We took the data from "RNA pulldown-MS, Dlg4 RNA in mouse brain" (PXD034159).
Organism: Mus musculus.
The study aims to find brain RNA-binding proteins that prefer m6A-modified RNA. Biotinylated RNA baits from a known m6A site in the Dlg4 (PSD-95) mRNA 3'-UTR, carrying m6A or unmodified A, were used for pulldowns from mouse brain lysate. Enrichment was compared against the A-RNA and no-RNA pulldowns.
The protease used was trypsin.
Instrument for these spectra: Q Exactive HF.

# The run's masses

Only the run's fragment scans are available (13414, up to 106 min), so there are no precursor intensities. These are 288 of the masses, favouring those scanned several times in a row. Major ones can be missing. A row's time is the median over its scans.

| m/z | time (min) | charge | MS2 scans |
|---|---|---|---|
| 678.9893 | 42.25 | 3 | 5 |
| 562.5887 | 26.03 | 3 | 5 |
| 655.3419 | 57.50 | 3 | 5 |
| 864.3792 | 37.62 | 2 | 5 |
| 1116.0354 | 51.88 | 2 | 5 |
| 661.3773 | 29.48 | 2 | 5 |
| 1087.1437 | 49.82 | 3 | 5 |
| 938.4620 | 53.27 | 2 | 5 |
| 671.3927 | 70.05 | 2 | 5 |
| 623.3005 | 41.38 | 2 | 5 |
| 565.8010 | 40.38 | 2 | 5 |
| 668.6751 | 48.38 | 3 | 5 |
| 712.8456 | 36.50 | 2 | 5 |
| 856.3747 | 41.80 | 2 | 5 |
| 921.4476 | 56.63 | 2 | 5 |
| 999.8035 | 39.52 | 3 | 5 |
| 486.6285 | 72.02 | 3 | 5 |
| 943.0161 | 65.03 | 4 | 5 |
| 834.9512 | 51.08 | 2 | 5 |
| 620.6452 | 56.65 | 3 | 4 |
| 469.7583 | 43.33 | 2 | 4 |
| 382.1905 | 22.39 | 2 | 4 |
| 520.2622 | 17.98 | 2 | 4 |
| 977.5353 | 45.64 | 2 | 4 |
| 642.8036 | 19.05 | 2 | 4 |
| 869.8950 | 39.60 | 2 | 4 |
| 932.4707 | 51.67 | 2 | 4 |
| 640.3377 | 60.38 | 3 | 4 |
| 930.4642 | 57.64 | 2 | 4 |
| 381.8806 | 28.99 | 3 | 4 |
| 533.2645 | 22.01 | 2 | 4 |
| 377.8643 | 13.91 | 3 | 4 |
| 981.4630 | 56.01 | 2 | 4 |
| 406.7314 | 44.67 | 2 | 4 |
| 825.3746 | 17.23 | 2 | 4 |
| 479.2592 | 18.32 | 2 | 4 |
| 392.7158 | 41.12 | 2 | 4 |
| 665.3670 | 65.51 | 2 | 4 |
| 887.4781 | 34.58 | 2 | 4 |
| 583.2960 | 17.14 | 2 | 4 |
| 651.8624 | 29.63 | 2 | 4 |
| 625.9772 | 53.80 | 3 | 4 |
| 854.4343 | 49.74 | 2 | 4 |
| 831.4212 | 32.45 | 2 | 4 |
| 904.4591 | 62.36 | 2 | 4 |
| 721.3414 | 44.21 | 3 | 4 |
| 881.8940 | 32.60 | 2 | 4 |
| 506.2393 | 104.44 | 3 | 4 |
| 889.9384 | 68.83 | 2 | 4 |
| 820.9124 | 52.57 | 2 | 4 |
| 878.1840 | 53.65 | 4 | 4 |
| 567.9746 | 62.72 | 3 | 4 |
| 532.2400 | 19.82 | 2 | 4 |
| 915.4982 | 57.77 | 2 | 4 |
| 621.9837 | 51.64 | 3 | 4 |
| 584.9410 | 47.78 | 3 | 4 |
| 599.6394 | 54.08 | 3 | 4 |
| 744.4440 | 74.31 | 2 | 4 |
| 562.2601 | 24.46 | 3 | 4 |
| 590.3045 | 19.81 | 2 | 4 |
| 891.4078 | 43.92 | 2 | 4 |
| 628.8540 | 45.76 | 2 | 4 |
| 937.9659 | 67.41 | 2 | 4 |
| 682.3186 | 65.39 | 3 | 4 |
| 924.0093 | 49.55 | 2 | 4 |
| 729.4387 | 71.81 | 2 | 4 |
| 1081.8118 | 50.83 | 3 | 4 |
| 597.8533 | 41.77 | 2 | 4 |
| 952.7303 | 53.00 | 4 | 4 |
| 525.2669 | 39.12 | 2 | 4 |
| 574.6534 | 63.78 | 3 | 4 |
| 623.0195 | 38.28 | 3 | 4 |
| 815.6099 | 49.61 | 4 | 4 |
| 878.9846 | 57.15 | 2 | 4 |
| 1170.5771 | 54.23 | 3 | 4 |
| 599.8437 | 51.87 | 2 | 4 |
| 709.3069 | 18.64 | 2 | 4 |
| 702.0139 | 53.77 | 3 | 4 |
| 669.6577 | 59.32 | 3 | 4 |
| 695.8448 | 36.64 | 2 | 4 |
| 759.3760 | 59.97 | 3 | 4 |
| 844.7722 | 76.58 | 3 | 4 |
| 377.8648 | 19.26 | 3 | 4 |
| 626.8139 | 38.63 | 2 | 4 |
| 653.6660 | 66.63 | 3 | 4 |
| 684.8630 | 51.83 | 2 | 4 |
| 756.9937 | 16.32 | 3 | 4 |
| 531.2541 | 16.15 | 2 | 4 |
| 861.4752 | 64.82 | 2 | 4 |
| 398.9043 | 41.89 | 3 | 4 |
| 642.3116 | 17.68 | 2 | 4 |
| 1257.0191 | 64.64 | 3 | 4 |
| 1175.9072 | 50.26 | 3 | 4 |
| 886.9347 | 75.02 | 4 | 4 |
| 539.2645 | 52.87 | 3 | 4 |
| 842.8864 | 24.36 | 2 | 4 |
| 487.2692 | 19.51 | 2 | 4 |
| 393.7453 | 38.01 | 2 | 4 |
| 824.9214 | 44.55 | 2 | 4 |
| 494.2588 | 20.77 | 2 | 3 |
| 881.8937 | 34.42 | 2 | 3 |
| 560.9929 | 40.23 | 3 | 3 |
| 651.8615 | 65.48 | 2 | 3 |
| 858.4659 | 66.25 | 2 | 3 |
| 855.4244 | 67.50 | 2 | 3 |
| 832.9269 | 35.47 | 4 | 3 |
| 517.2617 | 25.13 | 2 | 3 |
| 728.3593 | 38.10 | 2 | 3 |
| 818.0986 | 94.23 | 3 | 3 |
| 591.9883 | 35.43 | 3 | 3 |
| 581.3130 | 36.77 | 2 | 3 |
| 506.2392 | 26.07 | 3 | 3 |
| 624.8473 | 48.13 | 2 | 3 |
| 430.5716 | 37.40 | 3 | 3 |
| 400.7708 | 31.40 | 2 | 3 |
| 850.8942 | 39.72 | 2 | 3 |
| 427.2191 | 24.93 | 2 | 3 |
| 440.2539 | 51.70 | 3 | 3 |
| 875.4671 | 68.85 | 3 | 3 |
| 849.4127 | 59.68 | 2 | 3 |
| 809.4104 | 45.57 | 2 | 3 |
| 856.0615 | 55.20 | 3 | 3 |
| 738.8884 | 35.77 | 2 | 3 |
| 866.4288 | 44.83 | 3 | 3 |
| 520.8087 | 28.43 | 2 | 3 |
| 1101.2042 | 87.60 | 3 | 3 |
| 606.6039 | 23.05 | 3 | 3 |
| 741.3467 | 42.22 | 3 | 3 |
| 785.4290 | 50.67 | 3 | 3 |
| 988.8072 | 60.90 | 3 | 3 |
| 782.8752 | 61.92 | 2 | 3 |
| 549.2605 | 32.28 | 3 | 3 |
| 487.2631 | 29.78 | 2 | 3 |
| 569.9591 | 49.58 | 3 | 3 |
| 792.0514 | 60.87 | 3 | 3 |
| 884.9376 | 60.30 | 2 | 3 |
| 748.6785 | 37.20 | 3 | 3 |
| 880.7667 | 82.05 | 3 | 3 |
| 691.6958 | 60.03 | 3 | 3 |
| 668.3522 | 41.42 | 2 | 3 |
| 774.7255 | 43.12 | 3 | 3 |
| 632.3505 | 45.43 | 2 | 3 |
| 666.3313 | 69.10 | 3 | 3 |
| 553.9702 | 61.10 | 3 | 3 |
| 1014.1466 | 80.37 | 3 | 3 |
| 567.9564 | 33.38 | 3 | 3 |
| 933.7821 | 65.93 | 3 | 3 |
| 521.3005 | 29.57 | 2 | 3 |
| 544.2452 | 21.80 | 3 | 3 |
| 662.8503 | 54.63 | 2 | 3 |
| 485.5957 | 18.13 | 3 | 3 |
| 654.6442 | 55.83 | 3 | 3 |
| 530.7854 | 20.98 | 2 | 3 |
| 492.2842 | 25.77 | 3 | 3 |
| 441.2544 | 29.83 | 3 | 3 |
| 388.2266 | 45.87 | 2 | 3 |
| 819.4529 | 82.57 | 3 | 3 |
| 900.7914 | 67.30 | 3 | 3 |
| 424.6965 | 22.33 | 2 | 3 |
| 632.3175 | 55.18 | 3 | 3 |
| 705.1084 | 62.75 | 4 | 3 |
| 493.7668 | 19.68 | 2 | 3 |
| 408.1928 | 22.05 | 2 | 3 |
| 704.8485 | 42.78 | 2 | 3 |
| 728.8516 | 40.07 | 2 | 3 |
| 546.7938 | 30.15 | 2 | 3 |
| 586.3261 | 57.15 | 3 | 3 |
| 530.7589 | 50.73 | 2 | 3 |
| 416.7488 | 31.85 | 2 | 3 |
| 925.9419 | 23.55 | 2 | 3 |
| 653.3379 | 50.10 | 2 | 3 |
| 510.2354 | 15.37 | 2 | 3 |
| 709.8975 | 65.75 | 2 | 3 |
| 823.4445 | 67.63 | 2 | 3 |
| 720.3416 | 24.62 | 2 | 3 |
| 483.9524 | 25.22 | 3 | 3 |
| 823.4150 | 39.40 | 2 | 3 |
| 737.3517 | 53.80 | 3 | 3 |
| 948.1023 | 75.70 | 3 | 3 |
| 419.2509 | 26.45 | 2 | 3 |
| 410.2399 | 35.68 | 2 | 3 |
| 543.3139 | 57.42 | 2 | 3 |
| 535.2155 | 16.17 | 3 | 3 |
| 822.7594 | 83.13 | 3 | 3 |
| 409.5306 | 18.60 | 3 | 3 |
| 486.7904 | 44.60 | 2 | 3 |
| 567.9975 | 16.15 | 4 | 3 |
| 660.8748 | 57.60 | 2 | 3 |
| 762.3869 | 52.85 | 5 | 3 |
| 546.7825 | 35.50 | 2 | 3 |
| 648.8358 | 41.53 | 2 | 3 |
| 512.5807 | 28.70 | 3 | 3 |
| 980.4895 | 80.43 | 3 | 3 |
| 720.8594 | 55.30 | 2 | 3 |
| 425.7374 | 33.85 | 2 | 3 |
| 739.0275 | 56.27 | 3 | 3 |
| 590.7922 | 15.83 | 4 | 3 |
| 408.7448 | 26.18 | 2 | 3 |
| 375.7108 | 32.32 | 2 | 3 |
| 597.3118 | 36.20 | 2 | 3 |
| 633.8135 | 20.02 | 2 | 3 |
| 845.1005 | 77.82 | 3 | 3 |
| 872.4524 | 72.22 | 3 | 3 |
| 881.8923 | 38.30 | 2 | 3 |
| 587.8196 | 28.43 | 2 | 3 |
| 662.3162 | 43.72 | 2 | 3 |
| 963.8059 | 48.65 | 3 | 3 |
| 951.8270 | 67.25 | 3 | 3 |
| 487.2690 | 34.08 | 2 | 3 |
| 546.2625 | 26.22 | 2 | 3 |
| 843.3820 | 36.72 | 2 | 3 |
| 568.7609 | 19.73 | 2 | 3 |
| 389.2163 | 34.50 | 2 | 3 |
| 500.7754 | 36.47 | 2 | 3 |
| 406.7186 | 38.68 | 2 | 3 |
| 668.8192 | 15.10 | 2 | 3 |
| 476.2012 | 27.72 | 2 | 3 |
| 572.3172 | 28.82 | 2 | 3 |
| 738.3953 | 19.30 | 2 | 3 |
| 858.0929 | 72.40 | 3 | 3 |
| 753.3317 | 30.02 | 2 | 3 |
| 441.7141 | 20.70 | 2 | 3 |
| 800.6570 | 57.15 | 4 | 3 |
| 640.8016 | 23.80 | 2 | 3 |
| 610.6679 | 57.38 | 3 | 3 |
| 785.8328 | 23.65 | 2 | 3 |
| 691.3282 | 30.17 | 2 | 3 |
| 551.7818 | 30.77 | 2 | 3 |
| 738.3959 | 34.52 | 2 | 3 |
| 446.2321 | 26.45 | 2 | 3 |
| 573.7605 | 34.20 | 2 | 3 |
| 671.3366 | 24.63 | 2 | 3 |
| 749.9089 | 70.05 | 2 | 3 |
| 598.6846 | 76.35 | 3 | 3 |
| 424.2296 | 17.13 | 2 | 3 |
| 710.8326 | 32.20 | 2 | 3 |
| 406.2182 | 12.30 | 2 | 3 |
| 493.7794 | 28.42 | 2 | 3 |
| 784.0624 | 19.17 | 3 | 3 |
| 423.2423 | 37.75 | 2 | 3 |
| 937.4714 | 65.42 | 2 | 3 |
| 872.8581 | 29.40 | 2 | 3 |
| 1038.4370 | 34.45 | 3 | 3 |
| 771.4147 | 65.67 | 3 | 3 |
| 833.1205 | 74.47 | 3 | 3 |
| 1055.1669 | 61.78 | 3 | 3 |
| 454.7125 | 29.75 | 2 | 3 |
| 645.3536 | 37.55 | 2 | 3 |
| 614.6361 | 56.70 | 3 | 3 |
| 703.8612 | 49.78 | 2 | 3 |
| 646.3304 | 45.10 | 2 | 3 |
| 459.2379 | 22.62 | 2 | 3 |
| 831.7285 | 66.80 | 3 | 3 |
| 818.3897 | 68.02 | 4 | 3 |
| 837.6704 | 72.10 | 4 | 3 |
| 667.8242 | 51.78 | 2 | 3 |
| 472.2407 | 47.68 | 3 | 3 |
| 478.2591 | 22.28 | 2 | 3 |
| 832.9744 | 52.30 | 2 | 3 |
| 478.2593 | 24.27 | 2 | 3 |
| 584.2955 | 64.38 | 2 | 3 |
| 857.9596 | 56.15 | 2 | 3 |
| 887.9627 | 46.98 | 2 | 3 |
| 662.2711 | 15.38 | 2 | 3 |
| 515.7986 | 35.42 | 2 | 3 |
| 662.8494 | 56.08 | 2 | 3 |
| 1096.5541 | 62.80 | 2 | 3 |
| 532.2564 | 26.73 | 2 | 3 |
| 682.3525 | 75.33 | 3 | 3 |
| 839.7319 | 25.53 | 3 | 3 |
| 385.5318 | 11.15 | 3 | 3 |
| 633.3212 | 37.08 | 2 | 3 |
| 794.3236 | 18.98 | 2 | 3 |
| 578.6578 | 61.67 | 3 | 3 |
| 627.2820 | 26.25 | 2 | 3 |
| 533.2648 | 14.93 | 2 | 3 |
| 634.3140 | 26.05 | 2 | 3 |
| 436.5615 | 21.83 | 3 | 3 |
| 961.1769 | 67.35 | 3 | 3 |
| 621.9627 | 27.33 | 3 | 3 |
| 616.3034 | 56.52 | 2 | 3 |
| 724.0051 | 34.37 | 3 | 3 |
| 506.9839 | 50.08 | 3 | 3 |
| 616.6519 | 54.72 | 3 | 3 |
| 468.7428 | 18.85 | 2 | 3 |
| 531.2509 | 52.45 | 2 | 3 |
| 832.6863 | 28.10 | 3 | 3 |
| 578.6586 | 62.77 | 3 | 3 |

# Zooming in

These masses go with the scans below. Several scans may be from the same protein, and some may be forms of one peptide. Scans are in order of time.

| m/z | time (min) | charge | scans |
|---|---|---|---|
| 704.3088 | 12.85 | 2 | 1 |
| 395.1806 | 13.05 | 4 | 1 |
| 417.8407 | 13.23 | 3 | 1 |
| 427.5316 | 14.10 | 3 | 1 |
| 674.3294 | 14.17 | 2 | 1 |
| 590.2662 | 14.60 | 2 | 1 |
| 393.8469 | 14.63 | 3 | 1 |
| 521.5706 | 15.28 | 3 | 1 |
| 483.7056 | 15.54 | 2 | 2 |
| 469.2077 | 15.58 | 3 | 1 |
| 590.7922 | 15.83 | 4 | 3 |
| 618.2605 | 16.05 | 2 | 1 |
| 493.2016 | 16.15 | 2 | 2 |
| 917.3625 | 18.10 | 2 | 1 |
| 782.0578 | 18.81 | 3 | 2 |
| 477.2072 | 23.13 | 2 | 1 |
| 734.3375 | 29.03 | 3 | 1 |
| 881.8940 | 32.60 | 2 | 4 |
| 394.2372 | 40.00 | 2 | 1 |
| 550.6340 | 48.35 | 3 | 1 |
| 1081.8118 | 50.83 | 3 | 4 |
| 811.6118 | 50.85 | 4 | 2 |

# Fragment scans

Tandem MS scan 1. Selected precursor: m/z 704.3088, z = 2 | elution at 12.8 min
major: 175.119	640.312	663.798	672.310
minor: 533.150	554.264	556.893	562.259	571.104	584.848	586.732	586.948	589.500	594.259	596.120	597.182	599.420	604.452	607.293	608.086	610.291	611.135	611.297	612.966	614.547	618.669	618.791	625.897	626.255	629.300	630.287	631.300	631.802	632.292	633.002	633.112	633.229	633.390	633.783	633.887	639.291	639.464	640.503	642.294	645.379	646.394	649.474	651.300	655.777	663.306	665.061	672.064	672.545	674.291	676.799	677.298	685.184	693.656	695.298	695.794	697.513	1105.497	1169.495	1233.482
Interpretation: (-17.03)-QREM(+15.99)EEQM(+15.99)RR [60%]
From: Splicing factor, proline- and glutamine-rich (Sfpq, Q8VIJ6), if the peptide is right
Fragment assignments: 175.12 is y1, 672.31 is precursor-CH4SO^2, 695.30 is precursor-H2O^2, 695.79 is precursor-NH3^2, 1169.50 is b9-CH4SO, 1233.48 is b9

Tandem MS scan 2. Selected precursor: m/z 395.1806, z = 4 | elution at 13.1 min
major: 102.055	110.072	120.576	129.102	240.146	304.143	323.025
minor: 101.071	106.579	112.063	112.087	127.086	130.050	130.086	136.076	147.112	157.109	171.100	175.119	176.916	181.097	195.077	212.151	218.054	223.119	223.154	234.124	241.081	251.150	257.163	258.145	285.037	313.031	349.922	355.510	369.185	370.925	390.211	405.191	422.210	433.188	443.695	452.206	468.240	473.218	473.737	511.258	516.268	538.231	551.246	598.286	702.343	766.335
Interpretation: RM(+15.99)EELHSQEM(+15.99)QK [99%]
From: Splicing factor, proline- and glutamine-rich (Sfpq, Q8VIJ6)
Fragment assignments: 101.07 is imm(Q), 102.06 is imm(E), 110.07 is imm(H), 112.09 is imm(R-NH3), 129.10 is y1-H2O, 130.09 is y1-NH3, 147.11 is y1, 240.15 is b2-CH4SO, 258.15 is y2-NH3, 304.14 is b2, 369.19 is b3-CH4SO, 405.19 is a3, 422.21 is y3, 433.19 is b3, 443.70 is y7-NH3^2, 452.21 is y7^2, 551.25 is y4, 702.34 is y6-CH4SO, 766.34 is y6

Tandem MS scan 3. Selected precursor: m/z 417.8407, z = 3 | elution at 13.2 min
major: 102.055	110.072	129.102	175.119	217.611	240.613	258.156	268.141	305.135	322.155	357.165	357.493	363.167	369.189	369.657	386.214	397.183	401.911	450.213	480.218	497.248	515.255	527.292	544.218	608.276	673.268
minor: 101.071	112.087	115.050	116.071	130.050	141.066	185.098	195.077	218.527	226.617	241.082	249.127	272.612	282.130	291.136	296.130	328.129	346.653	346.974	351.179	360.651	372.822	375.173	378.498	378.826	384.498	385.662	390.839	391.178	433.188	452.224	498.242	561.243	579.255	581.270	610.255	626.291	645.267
Interpretation: (-17.03)-QREM(+15.99)EEQM(+15.99)R [99%]
From: Splicing factor, proline- and glutamine-rich (Sfpq, Q8VIJ6)
Fragment assignments: 101.07 is imm(Q), 102.06 is imm(E), 112.09 is imm(R-NH3), 175.12 is y1, 258.16 is y2-CH4SO, 268.14 is b2, 272.61 is b4^2, 322.16 is y2, 328.13 is b5-H2O^2, 369.19 is a3, 386.21 is y3-CH4SO, 397.18 is b3, 433.19 is y3-NH3, 450.21 is y3, 480.22 is b4-CH4SO, 515.26 is y4-CH4SO, 544.22 is b4, 561.24 is y4-H2O, 579.26 is y4, 645.27 is a5, 673.27 is b5

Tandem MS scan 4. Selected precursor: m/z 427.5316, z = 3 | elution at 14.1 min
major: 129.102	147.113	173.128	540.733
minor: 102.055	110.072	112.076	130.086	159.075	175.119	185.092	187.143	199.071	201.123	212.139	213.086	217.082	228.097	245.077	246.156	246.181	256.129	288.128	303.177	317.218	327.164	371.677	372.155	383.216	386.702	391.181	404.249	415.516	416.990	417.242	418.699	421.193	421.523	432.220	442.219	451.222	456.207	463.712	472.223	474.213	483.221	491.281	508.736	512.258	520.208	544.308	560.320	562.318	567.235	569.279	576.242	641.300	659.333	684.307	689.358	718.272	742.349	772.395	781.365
Interpretation: SLDEM(+15.99)EKQ(+0.98)QR [90%]; else SLDEM(+15.99)EKQQ(+0.98)R [10%]
Too few site-determining ions to place the modification firmly.
From: Splicing factor, proline- and glutamine-rich (Sfpq, Q8VIJ6)
Fragment assignments, assuming the first: 102.06 is imm(E), 173.13 is a2, 175.12 is y1, 201.12 is b2, 303.18 is y2, 386.70 is y6-CH4SO^2, 418.70 is y6^2, 421.52 is precursor-H2O^3, 432.22 is y3, 451.22 is y7-CH4SO^2, 474.21 is y7-H2O^2, 483.22 is y7^2, 508.74 is y8-CH4SO^2, 540.73 is y8^2, 560.32 is y4, 689.36 is y5, 772.40 is y6-CH4SO

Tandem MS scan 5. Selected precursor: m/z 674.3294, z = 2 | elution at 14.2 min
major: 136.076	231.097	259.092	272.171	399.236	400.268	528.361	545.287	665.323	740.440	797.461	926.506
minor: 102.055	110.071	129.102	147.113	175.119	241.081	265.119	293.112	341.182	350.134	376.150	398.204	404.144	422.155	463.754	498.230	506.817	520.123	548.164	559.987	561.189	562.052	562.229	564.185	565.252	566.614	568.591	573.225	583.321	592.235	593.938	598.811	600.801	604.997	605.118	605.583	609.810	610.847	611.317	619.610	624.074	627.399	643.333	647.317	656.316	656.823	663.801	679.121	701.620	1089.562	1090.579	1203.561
Interpretation: EEYEGPN(+0.98)KKPR [98%]
From: Splicing factor, proline- and glutamine-rich (Sfpq, Q8VIJ6)
Fragment assignments: 102.06 is a1, 136.08 is imm(Y), 175.12 is y1, 231.10 is a2, 241.08 is b2-H2O, 259.09 is b2, 265.12 is int EY-CO, 272.17 is y2, 293.11 is int EY, 341.18 is int PN(+0.98)K, 350.13 is int YEG, 398.20 is int GPN(+0.98)K, 399.24 is y7^2, 400.27 is y3, 404.14 is b3-H2O, 422.16 is b3, 463.75 is y8^2, 528.36 is y4, 545.29 is y9^2, 600.80 is y10-H2O^2, 609.81 is y10^2, 665.32 is precursor-H2O^2, 740.44 is y6, 797.46 is y7, 926.51 is y8, 1089.56 is y9

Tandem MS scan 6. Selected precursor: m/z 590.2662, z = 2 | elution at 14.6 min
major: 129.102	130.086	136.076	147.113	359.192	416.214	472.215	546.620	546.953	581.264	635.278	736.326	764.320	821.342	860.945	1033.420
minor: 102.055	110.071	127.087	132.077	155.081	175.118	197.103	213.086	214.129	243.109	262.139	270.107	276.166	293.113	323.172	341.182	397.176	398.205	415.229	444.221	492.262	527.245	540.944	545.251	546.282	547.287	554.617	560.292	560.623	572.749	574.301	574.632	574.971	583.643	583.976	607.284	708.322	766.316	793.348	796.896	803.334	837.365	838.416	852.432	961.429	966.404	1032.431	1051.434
Interpretation: GREEYEGPN(+0.98)K [99%]
From: Splicing factor, proline- and glutamine-rich (Sfpq, Q8VIJ6)
Fragment assignments: 102.06 is imm(E), 127.09 is int GP-CO, 129.10 is y1-H2O, 130.09 is y1-NH3, 136.08 is imm(Y), 147.11 is y1, 155.08 is int GP, 197.10 is b2-NH3, 213.09 is int PN(+0.98), 214.13 is b2, 262.14 is y2, 270.11 is int GPN(+0.98), 293.11 is int EY, 341.18 is y3-H2O, 359.19 is y3, 398.21 is y4-H2O, 416.21 is y4, 444.22 is a4, 472.22 is b4, 527.25 is y5-H2O, 545.25 is y5, 581.26 is precursor-H2O^2, 607.28 is a5, 635.28 is b5, 708.32 is y6, 736.33 is a6, 764.32 is b6, 793.35 is a7, 803.33 is b7-H2O, 821.34 is b7, 837.37 is y7, 966.40 is y8, 1033.42 is b9

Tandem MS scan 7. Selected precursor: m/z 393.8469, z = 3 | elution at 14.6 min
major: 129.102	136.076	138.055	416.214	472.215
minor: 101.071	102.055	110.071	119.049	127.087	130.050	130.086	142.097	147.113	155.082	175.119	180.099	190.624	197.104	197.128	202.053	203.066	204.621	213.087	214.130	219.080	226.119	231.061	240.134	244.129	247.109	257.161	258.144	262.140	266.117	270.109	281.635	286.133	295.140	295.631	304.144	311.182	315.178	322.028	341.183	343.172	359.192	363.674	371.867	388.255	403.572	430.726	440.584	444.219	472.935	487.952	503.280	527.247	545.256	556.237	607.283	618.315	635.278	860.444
Same neutral mass as scan 6, in a different charge state and at about the same time. The peaks in common include that scan's b2, b4, b5, y1, y2, y3, y4 and y5.
Interpretation: GREEYEGPN(+0.98)K [99%]
From: Splicing factor, proline- and glutamine-rich (Sfpq, Q8VIJ6)
Fragment assignments: 102.06 is imm(E), 127.09 is int GP-CO, 129.10 is y1-H2O, 130.09 is y1-NH3, 136.08 is imm(Y), 147.11 is y1, 155.08 is int GP, 180.10 is y3^2, 197.10 is b2-NH3, 213.09 is int PN(+0.98), 214.13 is b2, 244.13 is y2-H2O, 262.14 is y2, 270.11 is int GPN(+0.98), 315.18 is a3, 341.18 is y3-H2O, 343.17 is b3, 359.19 is y3, 416.21 is y4, 444.22 is a4, 472.22 is b4, 527.25 is y5-H2O, 545.26 is y5, 607.28 is a5, 635.28 is b5

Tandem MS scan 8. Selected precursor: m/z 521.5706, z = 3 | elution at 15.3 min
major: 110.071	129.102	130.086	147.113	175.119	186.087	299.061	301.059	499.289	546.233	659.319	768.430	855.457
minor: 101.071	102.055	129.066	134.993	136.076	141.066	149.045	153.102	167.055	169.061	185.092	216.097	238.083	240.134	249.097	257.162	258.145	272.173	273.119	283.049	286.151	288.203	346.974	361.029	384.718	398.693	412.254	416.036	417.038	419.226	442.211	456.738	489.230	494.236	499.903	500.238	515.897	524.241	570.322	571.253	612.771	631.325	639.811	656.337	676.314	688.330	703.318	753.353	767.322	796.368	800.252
Interpretation: RMEELHSQ(+0.98)EM(+15.99)QK [95%]
From: Splicing factor, proline- and glutamine-rich (Sfpq, Q8VIJ6)
Fragment assignments: 101.07 is imm(Q), 102.06 is imm(E), 110.07 is imm(H), 129.10 is y1-H2O, 130.09 is y1-NH3, 147.11 is y1, 257.16 is y2-H2O, 258.15 is y2-NH3, 398.69 is b6^2, 442.21 is b7^2, 500.24 is y8-H2O^2, 515.90 is precursor-NH3^3, 546.23 is b4, 571.25 is b9^2, 631.33 is a5, 659.32 is b5, 767.32 is y6, 796.37 is b6

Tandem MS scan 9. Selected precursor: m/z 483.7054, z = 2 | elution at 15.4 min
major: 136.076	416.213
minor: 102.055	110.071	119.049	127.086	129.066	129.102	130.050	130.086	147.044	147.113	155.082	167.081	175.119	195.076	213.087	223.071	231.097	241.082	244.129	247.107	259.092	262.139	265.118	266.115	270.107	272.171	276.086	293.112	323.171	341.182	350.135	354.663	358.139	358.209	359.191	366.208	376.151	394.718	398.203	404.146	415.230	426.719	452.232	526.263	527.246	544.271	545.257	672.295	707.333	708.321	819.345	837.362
Relative to scan 6, this peptide measures about 213.12 Da lighter. The peaks in common include scan 6's y1, y2, y3, y4, y5, y6 and y7. Shifted by that mass: that scan's b4 to 259.09 (b2 here).
Interpretation: EEYEGPN(+0.98)K [99%]
From: Splicing factor, proline- and glutamine-rich (Sfpq, Q8VIJ6)
Fragment assignments: 102.06 is a1, 127.09 is int GP-CO, 129.10 is y1-H2O, 130.09 is y1-NH3, 136.08 is imm(Y), 147.11 is y1, 155.08 is int GP, 213.09 is int PN(+0.98), 231.10 is a2, 241.08 is b2-H2O, 244.13 is y2-H2O, 259.09 is b2, 262.14 is y2, 265.12 is int EY-CO, 270.11 is int GPN(+0.98), 293.11 is int EY, 341.18 is y3-H2O, 350.14 is int YEG, 354.66 is y6^2, 359.19 is y3, 398.20 is y4-H2O, 404.15 is b3-H2O, 416.21 is y4, 527.25 is y5-H2O, 545.26 is y5, 708.32 is y6, 819.35 is y7-H2O, 837.36 is y7

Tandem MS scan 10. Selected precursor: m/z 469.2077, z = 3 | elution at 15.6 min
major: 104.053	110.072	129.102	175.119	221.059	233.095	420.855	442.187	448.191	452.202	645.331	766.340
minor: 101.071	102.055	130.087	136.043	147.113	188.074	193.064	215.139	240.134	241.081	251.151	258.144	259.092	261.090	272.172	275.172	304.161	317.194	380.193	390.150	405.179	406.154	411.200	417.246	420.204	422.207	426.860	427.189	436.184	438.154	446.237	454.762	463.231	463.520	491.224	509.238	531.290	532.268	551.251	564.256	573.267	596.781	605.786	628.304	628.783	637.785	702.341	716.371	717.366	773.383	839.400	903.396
Relative to scan 2, the neutral mass is about 172.09 Da lighter. The peaks in common include scan 2's y1, y3, y4, y6 and y7^2. Moved by the same mass: that scan's b3 to 261.09 (b2 here).
Interpretation: MEELHSQEM(+15.99)QK [99%]
From: Splicing factor, proline- and glutamine-rich (Sfpq, Q8VIJ6)
Fragment assignments: 101.07 is imm(Q), 102.06 is imm(E), 104.05 is imm(M), 110.07 is imm(H), 129.10 is y1-H2O, 130.09 is y1-NH3, 147.11 is y1, 233.10 is a2, 258.14 is y2-NH3, 261.09 is b2, 275.17 is y2, 380.19 is int ELH, 405.18 is y3-NH3, 420.20 is y7-CH4SO^2, 422.21 is y3, 452.20 is y7^2, 509.24 is int EELH, 551.25 is y4, 564.26 is y9-H2O^2, 573.27 is y9^2, 605.79 is y10-CH4SO^2, 628.78 is y10-H2O^2, 637.79 is y10^2, 702.34 is y6-CH4SO, 766.34 is y6, 839.40 is y7-CH4SO, 903.40 is y7

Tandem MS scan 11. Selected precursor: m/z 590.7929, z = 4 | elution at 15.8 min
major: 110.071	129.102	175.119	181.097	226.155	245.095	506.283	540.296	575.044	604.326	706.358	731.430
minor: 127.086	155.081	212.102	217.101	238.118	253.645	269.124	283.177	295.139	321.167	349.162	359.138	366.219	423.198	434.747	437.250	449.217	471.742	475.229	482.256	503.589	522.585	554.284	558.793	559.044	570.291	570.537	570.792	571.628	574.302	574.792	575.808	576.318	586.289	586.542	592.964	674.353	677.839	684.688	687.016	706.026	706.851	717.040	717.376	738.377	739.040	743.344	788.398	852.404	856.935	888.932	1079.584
Interpretation: M(+15.99)PGGPKPGGGPGM(+15.99)GAPGGHPKPPHR [99%]
From: Splicing factor, proline- and glutamine-rich (Sfpq, Q8VIJ6)
Fragment assignments: 110.07 is imm(H), 127.09 is int PG-CO, 155.08 is int PG, 175.12 is y1, 181.10 is b2-CH4SO, 212.10 is int PGG, 217.10 is a2, 226.16 is int PK, 238.12 is b3-CH4SO, 245.10 is b2, 253.65 is y4^2, 269.12 is int PGGG, 283.18 is int GPK, 295.14 is b4-CH4SO, 349.16 is int PGGH, 359.14 is b4, 366.22 is y6^2, 423.20 is int PGGGPG, 434.75 is y7^2, 437.25 is int PGGPK, 475.23 is b11^2, 503.59 is y15^3, 506.28 is y4, 540.30 is y10^2, 574.79 is precursor-CH4SO^4, 575.04 is precursor-CH4SO^4 13C, 586.29 is precursor-H2O^4, 586.54 is precursor-H2O^4 13C, 592.96 is y19^3, 604.33 is y12^2, 674.35 is y14-CH4SO^2, 677.84 is y13^2, 687.02 is y22^3, 706.03 is y23^3, 706.36 is y14^2, 731.43 is y6, 738.38 is y24^3, 852.40 is b10, 856.94 is y19-CH4SO^2, 888.93 is y19^2, 1079.58 is y10

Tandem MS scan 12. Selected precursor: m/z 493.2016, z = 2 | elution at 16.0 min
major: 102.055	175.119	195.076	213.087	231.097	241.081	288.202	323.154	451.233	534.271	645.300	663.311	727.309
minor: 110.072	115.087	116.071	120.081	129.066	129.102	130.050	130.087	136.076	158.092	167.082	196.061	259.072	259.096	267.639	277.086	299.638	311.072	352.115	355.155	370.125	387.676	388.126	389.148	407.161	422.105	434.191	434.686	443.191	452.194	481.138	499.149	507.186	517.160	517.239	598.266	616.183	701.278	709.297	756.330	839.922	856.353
Interpretation: EEEM(+15.99)M(+31.99)IR [90%]
From: Splicing factor, proline- and glutamine-rich (Sfpq, Q8VIJ6)
Fragment assignments: 102.06 is a1, 158.09 is y1-NH3, 175.12 is y1, 231.10 is a2, 241.08 is b2-H2O, 259.07 is int EM(+15.99)-H2O, 259.10 is b2, 267.64 is y4-CH4SO^2, 277.09 is int EM(+15.99), 288.20 is y2, 299.64 is y4^2, 311.07 is int M(+15.99)M(+31.99), 355.16 is y5-H2O^2, 370.13 is b3-H2O, 451.23 is y3, 517.16 is b4-H2O, 534.27 is y4-CH4SO, 598.27 is y4, 663.31 is y5-CH4SO, 709.30 is y5-H2O, 727.31 is y5, 856.35 is y6

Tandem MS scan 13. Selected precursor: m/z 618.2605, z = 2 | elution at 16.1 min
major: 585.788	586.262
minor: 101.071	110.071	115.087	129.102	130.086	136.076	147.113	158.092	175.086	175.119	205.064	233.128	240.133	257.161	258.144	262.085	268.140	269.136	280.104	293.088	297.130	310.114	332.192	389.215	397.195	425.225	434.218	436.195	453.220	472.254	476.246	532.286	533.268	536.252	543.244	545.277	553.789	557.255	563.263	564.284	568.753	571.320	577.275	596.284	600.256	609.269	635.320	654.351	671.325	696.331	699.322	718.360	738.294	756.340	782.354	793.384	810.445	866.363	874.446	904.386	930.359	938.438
Against scan 3, the neutral mass is about 15.99 Da lighter. The peaks in common include that scan's b2 and y1. Moved by the same mass: that scan's y3 to 434.22, y4 to 563.26.
Interpretation: (-17.03)-QREM(+15.99)EEQMR [90%]
From: Splicing factor, proline- and glutamine-rich (Sfpq, Q8VIJ6)
Fragment assignments: 101.07 is imm(Q), 158.09 is y1-NH3, 175.12 is y1, 268.14 is b2, 434.22 is y3, 563.26 is y4, 586.26 is precursor-CH4SO^2, 866.36 is b7-CH4SO, 904.39 is y7-CH4SO, 930.36 is b7

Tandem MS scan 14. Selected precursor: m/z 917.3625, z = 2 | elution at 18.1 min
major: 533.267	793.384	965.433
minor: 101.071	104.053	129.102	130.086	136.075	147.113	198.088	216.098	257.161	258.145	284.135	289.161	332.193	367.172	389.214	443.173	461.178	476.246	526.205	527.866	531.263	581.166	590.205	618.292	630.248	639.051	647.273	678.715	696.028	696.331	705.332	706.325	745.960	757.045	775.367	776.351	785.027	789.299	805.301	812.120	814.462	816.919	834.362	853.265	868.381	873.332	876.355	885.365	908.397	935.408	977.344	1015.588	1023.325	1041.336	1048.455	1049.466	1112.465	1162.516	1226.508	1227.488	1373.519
Interpretation: MGGGGTM(+15.99)NM(+15.99)GDPYGSGGQK [98%]
From: Splicing factor, proline- and glutamine-rich (Sfpq, Q8VIJ6)
Fragment assignments: 101.07 is imm(Q), 104.05 is imm(M), 129.10 is y1-H2O, 130.09 is y1-NH3, 136.08 is imm(Y), 147.11 is y1, 198.09 is int GGT-H2O, 216.10 is int GGT, 257.16 is y2-H2O, 258.15 is y2-NH3, 332.19 is y3, 389.21 is y4, 443.17 is b6-H2O, 461.18 is b6, 476.25 is y5, 533.27 is y6, 590.21 is b7-H2O, 696.33 is y7, 775.37 is y8-H2O, 776.35 is y8-NH3, 793.38 is y8, 805.30 is b9-CH4SO, 885.37 is precursor-CH4SO^2, 965.43 is y10, 977.34 is b11-CH4SO, 1023.33 is b11-H2O, 1041.34 is b11, 1112.47 is y11, 1162.52 is y12-CH4SO, 1226.51 is y12

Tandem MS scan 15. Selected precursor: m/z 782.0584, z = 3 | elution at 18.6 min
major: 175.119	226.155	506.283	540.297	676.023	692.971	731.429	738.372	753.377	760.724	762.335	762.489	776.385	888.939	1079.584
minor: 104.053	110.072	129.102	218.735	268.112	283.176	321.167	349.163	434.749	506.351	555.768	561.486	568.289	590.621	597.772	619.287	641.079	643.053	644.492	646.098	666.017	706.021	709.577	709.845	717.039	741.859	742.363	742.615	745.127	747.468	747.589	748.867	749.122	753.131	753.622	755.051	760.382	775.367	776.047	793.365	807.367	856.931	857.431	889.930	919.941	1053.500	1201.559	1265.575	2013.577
Compared with scan 11, the neutral mass is about 15.99 Da lighter. Shared peaks include that scan's y4, y6, y7^2, y10, y10^2, y19^2, y23^3 and y24^3.
Interpretation: MPGGPKPGGGPGM(+15.99)GAPGGHPKPPHR [90%]
From: Splicing factor, proline- and glutamine-rich (Sfpq, Q8VIJ6)
Fragment assignments: 104.05 is imm(M), 110.07 is imm(H), 175.12 is y1, 268.11 is b3-H2O, 283.18 is int GPK, 349.16 is int PGGH, 434.75 is y7^2, 506.28 is y4, 540.30 is y10^2, 568.29 is b6, 597.77 is b14^2, 706.02 is y23^3, 731.43 is y6, 738.37 is y24^3, 760.72 is precursor-CH4SO^3, 776.05 is precursor-H2O^3, 776.39 is precursor-NH3^3, 807.37 is b19^2, 888.94 is y19^2, 919.94 is b21^2, 1079.58 is y10, 1265.58 is b15

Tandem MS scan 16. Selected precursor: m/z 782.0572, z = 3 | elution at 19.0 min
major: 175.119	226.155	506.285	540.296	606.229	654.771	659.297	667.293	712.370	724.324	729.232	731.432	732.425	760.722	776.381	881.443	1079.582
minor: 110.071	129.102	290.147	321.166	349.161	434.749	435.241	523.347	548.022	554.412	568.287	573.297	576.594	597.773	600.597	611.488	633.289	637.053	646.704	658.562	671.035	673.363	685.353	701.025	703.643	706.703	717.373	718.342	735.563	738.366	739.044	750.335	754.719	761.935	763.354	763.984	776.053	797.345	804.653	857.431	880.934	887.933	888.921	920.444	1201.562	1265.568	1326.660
Same precursor as scan 15 and at about the same time. A modification may sit on another residue here, which would move the fragments between the two sites. Shared peaks include scan 15's b14^2, b15, y1, y4, y6, y7^2, y10 and y10^2.
Interpretation: M(+15.99)PGGPKPGGGPGMGAPGGHPKPPHR [85%]
From: Splicing factor, proline- and glutamine-rich (Sfpq, Q8VIJ6)
Fragment assignments: 110.07 is imm(H), 175.12 is y1, 349.16 is int PGGH, 434.75 is y7^2, 506.29 is y4, 540.30 is y10^2, 597.77 is b14^2, 633.29 is b15^2, 731.43 is y6, 738.37 is b8, 760.72 is precursor-CH4SO^3, 776.05 is precursor-H2O^3, 776.38 is precursor-NH3^3, 880.93 is y19^2, 881.44 is y19^2 13C, 1079.58 is y10, 1265.57 is b15

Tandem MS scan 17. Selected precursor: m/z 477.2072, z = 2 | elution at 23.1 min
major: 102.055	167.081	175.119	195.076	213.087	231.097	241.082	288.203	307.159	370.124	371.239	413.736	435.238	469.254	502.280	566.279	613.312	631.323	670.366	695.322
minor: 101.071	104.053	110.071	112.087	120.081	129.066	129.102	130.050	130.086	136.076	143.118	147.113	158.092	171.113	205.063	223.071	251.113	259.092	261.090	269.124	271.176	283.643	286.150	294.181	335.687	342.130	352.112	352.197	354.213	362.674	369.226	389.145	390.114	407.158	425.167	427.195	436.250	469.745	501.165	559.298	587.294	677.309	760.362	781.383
Compared with scan 12, the neutral mass is about 31.99 Da lighter. The peaks in common include that scan's b2, y1 and y2. Shifted by that mass, divided by the ion's charge: that scan's y4 to 566.28, y4^2 to 283.64, y5 to 695.32.
Interpretation: EEEMM(+15.99)IR [99%]
From: Splicing factor, proline- and glutamine-rich (Sfpq, Q8VIJ6)
Fragment assignments: 102.06 is a1, 104.05 is imm(M), 112.09 is imm(R-NH3), 158.09 is y1-NH3, 175.12 is y1, 231.10 is a2, 241.08 is b2-H2O, 259.09 is b2, 261.09 is int EM, 271.18 is y2-NH3, 283.64 is y4^2, 288.20 is y2, 370.12 is b3-H2O, 371.24 is y3-CH4SO, 435.24 is y3, 501.17 is b4-H2O, 502.28 is y4-CH4SO, 566.28 is y4, 631.32 is y5-CH4SO, 677.31 is y5-H2O, 695.32 is y5, 760.36 is y6-CH4SO

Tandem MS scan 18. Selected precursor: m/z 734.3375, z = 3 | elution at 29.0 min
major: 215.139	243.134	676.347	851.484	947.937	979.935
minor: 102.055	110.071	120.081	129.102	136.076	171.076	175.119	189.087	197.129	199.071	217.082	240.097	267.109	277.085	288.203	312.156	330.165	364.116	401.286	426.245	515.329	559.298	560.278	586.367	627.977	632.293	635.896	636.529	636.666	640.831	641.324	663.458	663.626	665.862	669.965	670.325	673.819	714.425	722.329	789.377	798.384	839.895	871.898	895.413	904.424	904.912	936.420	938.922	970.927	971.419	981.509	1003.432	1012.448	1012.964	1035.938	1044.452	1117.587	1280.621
Interpretation: LESEM(+15.99)EDAYHEHQANLLR [99%]
From: Splicing factor, proline- and glutamine-rich (Sfpq, Q8VIJ6)
Fragment assignments: 102.06 is imm(E), 110.07 is imm(H), 136.08 is imm(Y), 175.12 is y1, 189.09 is int ES-CO, 199.07 is int ES-H2O, 215.14 is a2, 217.08 is int ES, 243.13 is b2, 267.11 is int HE, 277.09 is int EM(+15.99), 288.20 is y2, 312.16 is b3-H2O, 330.17 is b3, 364.12 is int SEM(+15.99), 401.29 is y3, 426.25 is y7^2, 515.33 is y4, 559.30 is y9^2, 586.37 is y5, 640.83 is y10^2, 676.35 is y11^2, 714.43 is y6, 789.38 is y13-H2O^2, 798.38 is y13^2, 839.90 is y14-CH4SO^2, 851.48 is y7, 871.90 is y14^2, 904.42 is y15-CH4SO^2, 936.42 is y15^2, 947.94 is y16-CH4SO^2, 970.93 is y16-H2O^2, 971.42 is y16-NH3^2, 979.94 is y16^2, 1035.94 is y17-NH3^2, 1044.45 is y17^2, 1117.59 is y9

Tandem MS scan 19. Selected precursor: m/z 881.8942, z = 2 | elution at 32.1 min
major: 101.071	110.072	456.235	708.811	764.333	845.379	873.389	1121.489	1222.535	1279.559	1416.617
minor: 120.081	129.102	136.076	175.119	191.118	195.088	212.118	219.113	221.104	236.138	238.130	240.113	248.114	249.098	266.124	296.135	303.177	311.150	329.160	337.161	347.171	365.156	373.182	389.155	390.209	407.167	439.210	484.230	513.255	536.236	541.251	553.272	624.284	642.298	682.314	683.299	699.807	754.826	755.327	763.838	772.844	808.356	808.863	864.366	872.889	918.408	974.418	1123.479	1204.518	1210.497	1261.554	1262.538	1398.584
Interpretation: FAQHGTFEYEYSQR [99%]
From: Splicing factor, proline- and glutamine-rich (Sfpq, Q8VIJ6)
Fragment assignments: 101.07 is imm(Q), 110.07 is imm(H), 120.08 is imm(F), 136.08 is imm(Y), 175.12 is y1, 191.12 is a2, 195.09 is int HG, 219.11 is b2, 238.13 is int QH-CO, 266.12 is int QH, 296.14 is int HGT, 303.18 is y2, 329.16 is b3-H2O, 337.16 is int AQH, 347.17 is b3, 373.18 is y3-NH3, 390.21 is y3, 456.24 is a4, 484.23 is b4, 513.26 is a5, 541.25 is b5, 553.27 is y4, 624.28 is b6-H2O, 642.30 is b6, 682.31 is y5, 699.81 is y11-H2O^2, 708.81 is y11^2, 763.84 is y12-H2O^2, 764.33 is y12-NH3^2, 772.84 is y12^2, 808.36 is y13^2, 808.86 is y13^2 13C, 845.38 is y6, 872.89 is precursor-H2O^2, 873.39 is precursor-H2O^2 13C, 918.41 is b8, 974.42 is y7, 1121.49 is y8, 1204.52 is y9-H2O, 1222.54 is y9, 1261.55 is y10-H2O, 1262.54 is y10-NH3, 1279.56 is y10, 1416.62 is y11

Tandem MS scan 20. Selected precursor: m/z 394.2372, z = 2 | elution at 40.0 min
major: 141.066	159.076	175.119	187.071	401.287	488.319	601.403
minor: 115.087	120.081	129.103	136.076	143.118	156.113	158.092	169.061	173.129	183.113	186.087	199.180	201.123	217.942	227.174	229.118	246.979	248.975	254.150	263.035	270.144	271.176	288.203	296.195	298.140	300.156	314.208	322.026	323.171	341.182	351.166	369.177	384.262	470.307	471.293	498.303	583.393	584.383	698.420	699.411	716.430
Interpretation: AN(+0.98)LSLLR [99%]
From: Splicing factor, proline- and glutamine-rich (Sfpq, Q8VIJ6)
Fragment assignments: 158.09 is y1-NH3, 159.08 is a2, 169.06 is b2-H2O, 173.13 is int LS-CO, 175.12 is y1, 183.11 is int LS-H2O, 187.07 is b2, 199.18 is int LL-CO, 201.12 is int LS, 227.17 is int LL, 229.12 is int N(+0.98)L, 271.18 is y2-NH3, 288.20 is y2, 296.20 is int LSL-H2O, 300.16 is b3, 314.21 is int LSL, 369.18 is b4-H2O, 384.26 is y3-NH3, 401.29 is y3, 470.31 is y4-H2O, 471.29 is y4-NH3, 488.32 is y4, 583.39 is y5-H2O, 601.40 is y5, 698.42 is y6-H2O, 716.43 is y6

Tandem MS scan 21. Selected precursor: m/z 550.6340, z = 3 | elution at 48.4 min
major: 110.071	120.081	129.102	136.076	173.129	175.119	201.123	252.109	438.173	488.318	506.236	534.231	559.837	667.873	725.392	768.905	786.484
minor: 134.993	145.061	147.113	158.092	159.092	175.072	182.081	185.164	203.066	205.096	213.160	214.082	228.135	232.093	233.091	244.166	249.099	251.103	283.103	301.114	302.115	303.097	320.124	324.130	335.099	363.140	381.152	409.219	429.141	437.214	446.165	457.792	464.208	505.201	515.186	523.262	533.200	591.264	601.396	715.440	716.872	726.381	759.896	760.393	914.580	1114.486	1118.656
Compared with scan 20, the neutral mass is about 862.42 Da heavier. Shared peaks include that scan's y1, y4 and y5.
Interpretation: ISDSEGFKANLSLLR [99%]
From: Splicing factor, proline- and glutamine-rich (Sfpq, Q8VIJ6)
Fragment assignments: 120.08 is imm(F), 158.09 is y1-NH3, 173.13 is a2, 175.07 is int SD-CO, 175.12 is y1, 201.12 is b2, 203.07 is int SD, 205.10 is int GF, 228.14 is int NL, 457.79 is y8^2, 488.32 is y4, 559.84 is y10^2, 601.40 is y5, 667.87 is y12^2, 715.44 is y6, 716.87 is y13-NH3^2, 725.39 is y13^2, 759.90 is y14-H2O^2, 760.39 is y14-NH3^2, 768.91 is y14^2, 786.48 is y7, 914.58 is y8, 1118.66 is y10

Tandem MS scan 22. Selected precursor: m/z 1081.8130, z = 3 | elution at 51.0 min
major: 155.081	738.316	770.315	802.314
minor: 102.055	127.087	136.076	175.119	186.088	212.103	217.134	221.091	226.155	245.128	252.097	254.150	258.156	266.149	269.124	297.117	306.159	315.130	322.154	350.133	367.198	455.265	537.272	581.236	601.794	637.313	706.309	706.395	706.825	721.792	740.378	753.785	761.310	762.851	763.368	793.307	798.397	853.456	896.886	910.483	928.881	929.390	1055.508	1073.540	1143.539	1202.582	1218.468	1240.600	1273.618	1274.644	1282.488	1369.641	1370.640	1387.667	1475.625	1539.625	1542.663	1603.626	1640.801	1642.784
Interpretation: FPPLGGGGGIGYEANPGVPPATMSGSM(+31.99)MGSDM(+15.99)R [30%]
From: Splicing factor, proline- and glutamine-rich (Sfpq, Q8VIJ6), if the peptide is right
Fragment assignments: 102.06 is imm(E), 127.09 is int PG-CO, 136.08 is imm(Y), 155.08 is int PG, 175.12 is y1, 186.09 is int AN, 212.10 is int NP, 217.13 is a2, 221.09 is int GY, 245.13 is b2, 254.15 is int PGV, 258.16 is y2-CH4SO, 266.15 is int PPA, 269.12 is int NPG, 297.12 is int EAN-H2O, 315.13 is int EAN, 322.15 is y2, 350.13 is int GYE, 367.20 is int PPAT, 455.27 is b4, 581.24 is y5, 721.79 is y14-CH4SO^2, 740.38 is b9, 753.79 is y14^2, 770.32 is y15-CH4SO^2, 793.31 is y15-H2O^2, 802.31 is y15^2, 853.46 is b10, 896.89 is y18-CH4SO^2, 910.48 is b11, 928.88 is y18^2, 929.39 is y18^2 13C, 1073.54 is b12, 1202.58 is b13, 1273.62 is b14, 1369.64 is b15-H2O, 1370.64 is b15-NH3, 1387.67 is b15, 1539.63 is y15-CH4SO, 1603.63 is y15, 1640.80 is b18

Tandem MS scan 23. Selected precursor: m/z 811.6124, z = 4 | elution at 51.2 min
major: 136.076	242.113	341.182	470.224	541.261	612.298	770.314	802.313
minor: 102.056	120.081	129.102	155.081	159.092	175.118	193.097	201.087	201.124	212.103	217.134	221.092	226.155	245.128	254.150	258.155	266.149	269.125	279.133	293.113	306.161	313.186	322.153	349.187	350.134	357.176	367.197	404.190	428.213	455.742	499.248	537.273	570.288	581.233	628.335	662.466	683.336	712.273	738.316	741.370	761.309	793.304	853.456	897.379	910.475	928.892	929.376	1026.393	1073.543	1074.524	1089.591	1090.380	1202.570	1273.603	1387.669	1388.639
Interpretation: FPPLGGGGGIGYEANPGVPPATMSGSM(+31.99)MGSDM(+15.99)R [40%]
From: Splicing factor, proline- and glutamine-rich (Sfpq, Q8VIJ6), if the peptide is right
Fragment assignments: 102.06 is imm(E), 120.08 is imm(F), 136.08 is imm(Y), 175.12 is y1, 217.13 is a2, 245.13 is b2, 254.15 is int PGV, 258.16 is y2-CH4SO, 266.15 is int PPA, 269.13 is int NPG, 322.15 is y2, 350.13 is int GYE, 367.20 is int PPAT, 581.23 is y5, 712.27 is y6, 770.31 is y15-CH4SO^2, 793.30 is y15-H2O^2, 802.31 is y15^2, 853.46 is b10, 910.48 is b11, 928.89 is y18^2, 1073.54 is b12, 1202.57 is b13, 1387.67 is b15

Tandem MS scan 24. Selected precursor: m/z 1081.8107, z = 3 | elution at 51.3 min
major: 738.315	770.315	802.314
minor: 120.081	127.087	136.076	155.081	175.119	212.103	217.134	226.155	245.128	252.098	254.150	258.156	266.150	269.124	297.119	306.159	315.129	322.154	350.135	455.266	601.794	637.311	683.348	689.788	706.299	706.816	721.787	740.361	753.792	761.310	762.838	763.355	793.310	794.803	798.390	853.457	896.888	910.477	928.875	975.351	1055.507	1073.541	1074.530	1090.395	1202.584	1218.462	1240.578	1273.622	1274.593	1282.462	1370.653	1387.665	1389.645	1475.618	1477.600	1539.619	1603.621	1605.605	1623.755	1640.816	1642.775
Interpretation: FPPLGGGGGIGYEANPGVPPATM(+15.99)SGSMM(+31.99)GSDMR [20%]; else FPPLGGGGGIGYEANPGVPPATM(+15.99)SGSM(+31.99)MGSDMR [20%]
Too few site-determining ions to place the modification firmly.
From: Splicing factor, proline- and glutamine-rich (Sfpq, Q8VIJ6), if the peptide is right
Fragment assignments, assuming the first: 120.08 is imm(F), 127.09 is int PG-CO, 136.08 is imm(Y), 155.08 is int PG, 175.12 is y1, 212.10 is int NP, 217.13 is a2, 245.13 is b2, 254.15 is int PGV, 266.15 is int PPA, 269.12 is int NPG, 297.12 is int EAN-H2O, 306.16 is y2, 315.13 is int EAN, 350.14 is int GYE, 455.27 is b4, 683.35 is b8, 721.79 is y14-CH4SO^2, 753.79 is y14^2, 770.32 is y15-CH4SO^2, 793.31 is y15-H2O^2, 802.31 is y15^2, 853.46 is b10, 910.48 is b11, 1073.54 is b12, 1090.40 is y10, 1202.58 is b13, 1273.62 is b14, 1387.67 is b15, 1539.62 is y15-CH4SO, 1603.62 is y15, 1640.82 is b18

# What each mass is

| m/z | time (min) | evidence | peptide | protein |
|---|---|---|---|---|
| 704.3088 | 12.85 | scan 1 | (-17.03)-QREM(+15.99)EEQM(+15.99)RR (uncertain) | Sfpq, if the peptide is right |
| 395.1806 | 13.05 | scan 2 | RM(+15.99)EELHSQEM(+15.99)QK | Sfpq |
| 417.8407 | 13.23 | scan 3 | (-17.03)-QREM(+15.99)EEQM(+15.99)R | Sfpq |
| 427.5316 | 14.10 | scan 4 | SLDEM(+15.99)EKQ(+0.98)QR (site uncertain) | Sfpq |
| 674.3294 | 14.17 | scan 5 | EEYEGPN(+0.98)KKPR | Sfpq |
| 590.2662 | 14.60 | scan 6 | GREEYEGPN(+0.98)K | Sfpq |
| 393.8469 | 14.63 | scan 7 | GREEYEGPN(+0.98)K | Sfpq |
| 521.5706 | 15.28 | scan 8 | RMEELHSQ(+0.98)EM(+15.99)QK | Sfpq |
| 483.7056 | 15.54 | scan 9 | EEYEGPN(+0.98)K | Sfpq |
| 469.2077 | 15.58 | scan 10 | MEELHSQEM(+15.99)QK | Sfpq |
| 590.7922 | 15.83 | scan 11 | M(+15.99)PGGPKPGGGPGM(+15.99)GAPGGHPKPPHR | Sfpq |
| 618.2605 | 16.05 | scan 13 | (-17.03)-QREM(+15.99)EEQMR | Sfpq |
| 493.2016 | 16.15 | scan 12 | EEEM(+15.99)M(+31.99)IR | Sfpq |
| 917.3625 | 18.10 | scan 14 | MGGGGTM(+15.99)NM(+15.99)GDPYGSGGQK | Sfpq |
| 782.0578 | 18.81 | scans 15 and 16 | MPGGPKPGGGPGM(+15.99)GAPGGHPKPPHR | Sfpq |
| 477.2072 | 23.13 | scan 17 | EEEMM(+15.99)IR | Sfpq |
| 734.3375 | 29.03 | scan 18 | LESEM(+15.99)EDAYHEHQANLLR | Sfpq |
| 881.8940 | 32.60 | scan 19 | FAQHGTFEYEYSQR | Sfpq |
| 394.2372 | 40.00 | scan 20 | AN(+0.98)LSLLR | Sfpq |
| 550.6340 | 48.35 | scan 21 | ISDSEGFKANLSLLR | Sfpq |
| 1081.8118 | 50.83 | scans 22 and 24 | FPPLGGGGGIGYEANPGVPPATMSGSM(+31.99)MGSDM(+15.99)R (only a guess) | Sfpq, if the peptide is right |
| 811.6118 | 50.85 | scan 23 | FPPLGGGGGIGYEANPGVPPATMSGSM(+31.99)MGSDM(+15.99)R (only a guess) | Sfpq, if the peptide is right |

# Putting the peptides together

- Scans 2, 3, 4, 5, 6, 7, 8, 9, 10, 11, 12, 13, 14, 15, 16, 17, 18, 19, 20 and 21: 14 peptides of Splicing factor, proline- and glutamine-rich (Sfpq, Q8VIJ6). These scans cover residues 204-228, 264-278, 472-485, 488-497, 511-528, 540-551, 567-582, 604-622 and 686-698 of its 699 residues. Scans 1, 22, 23 and 24 may belong here too.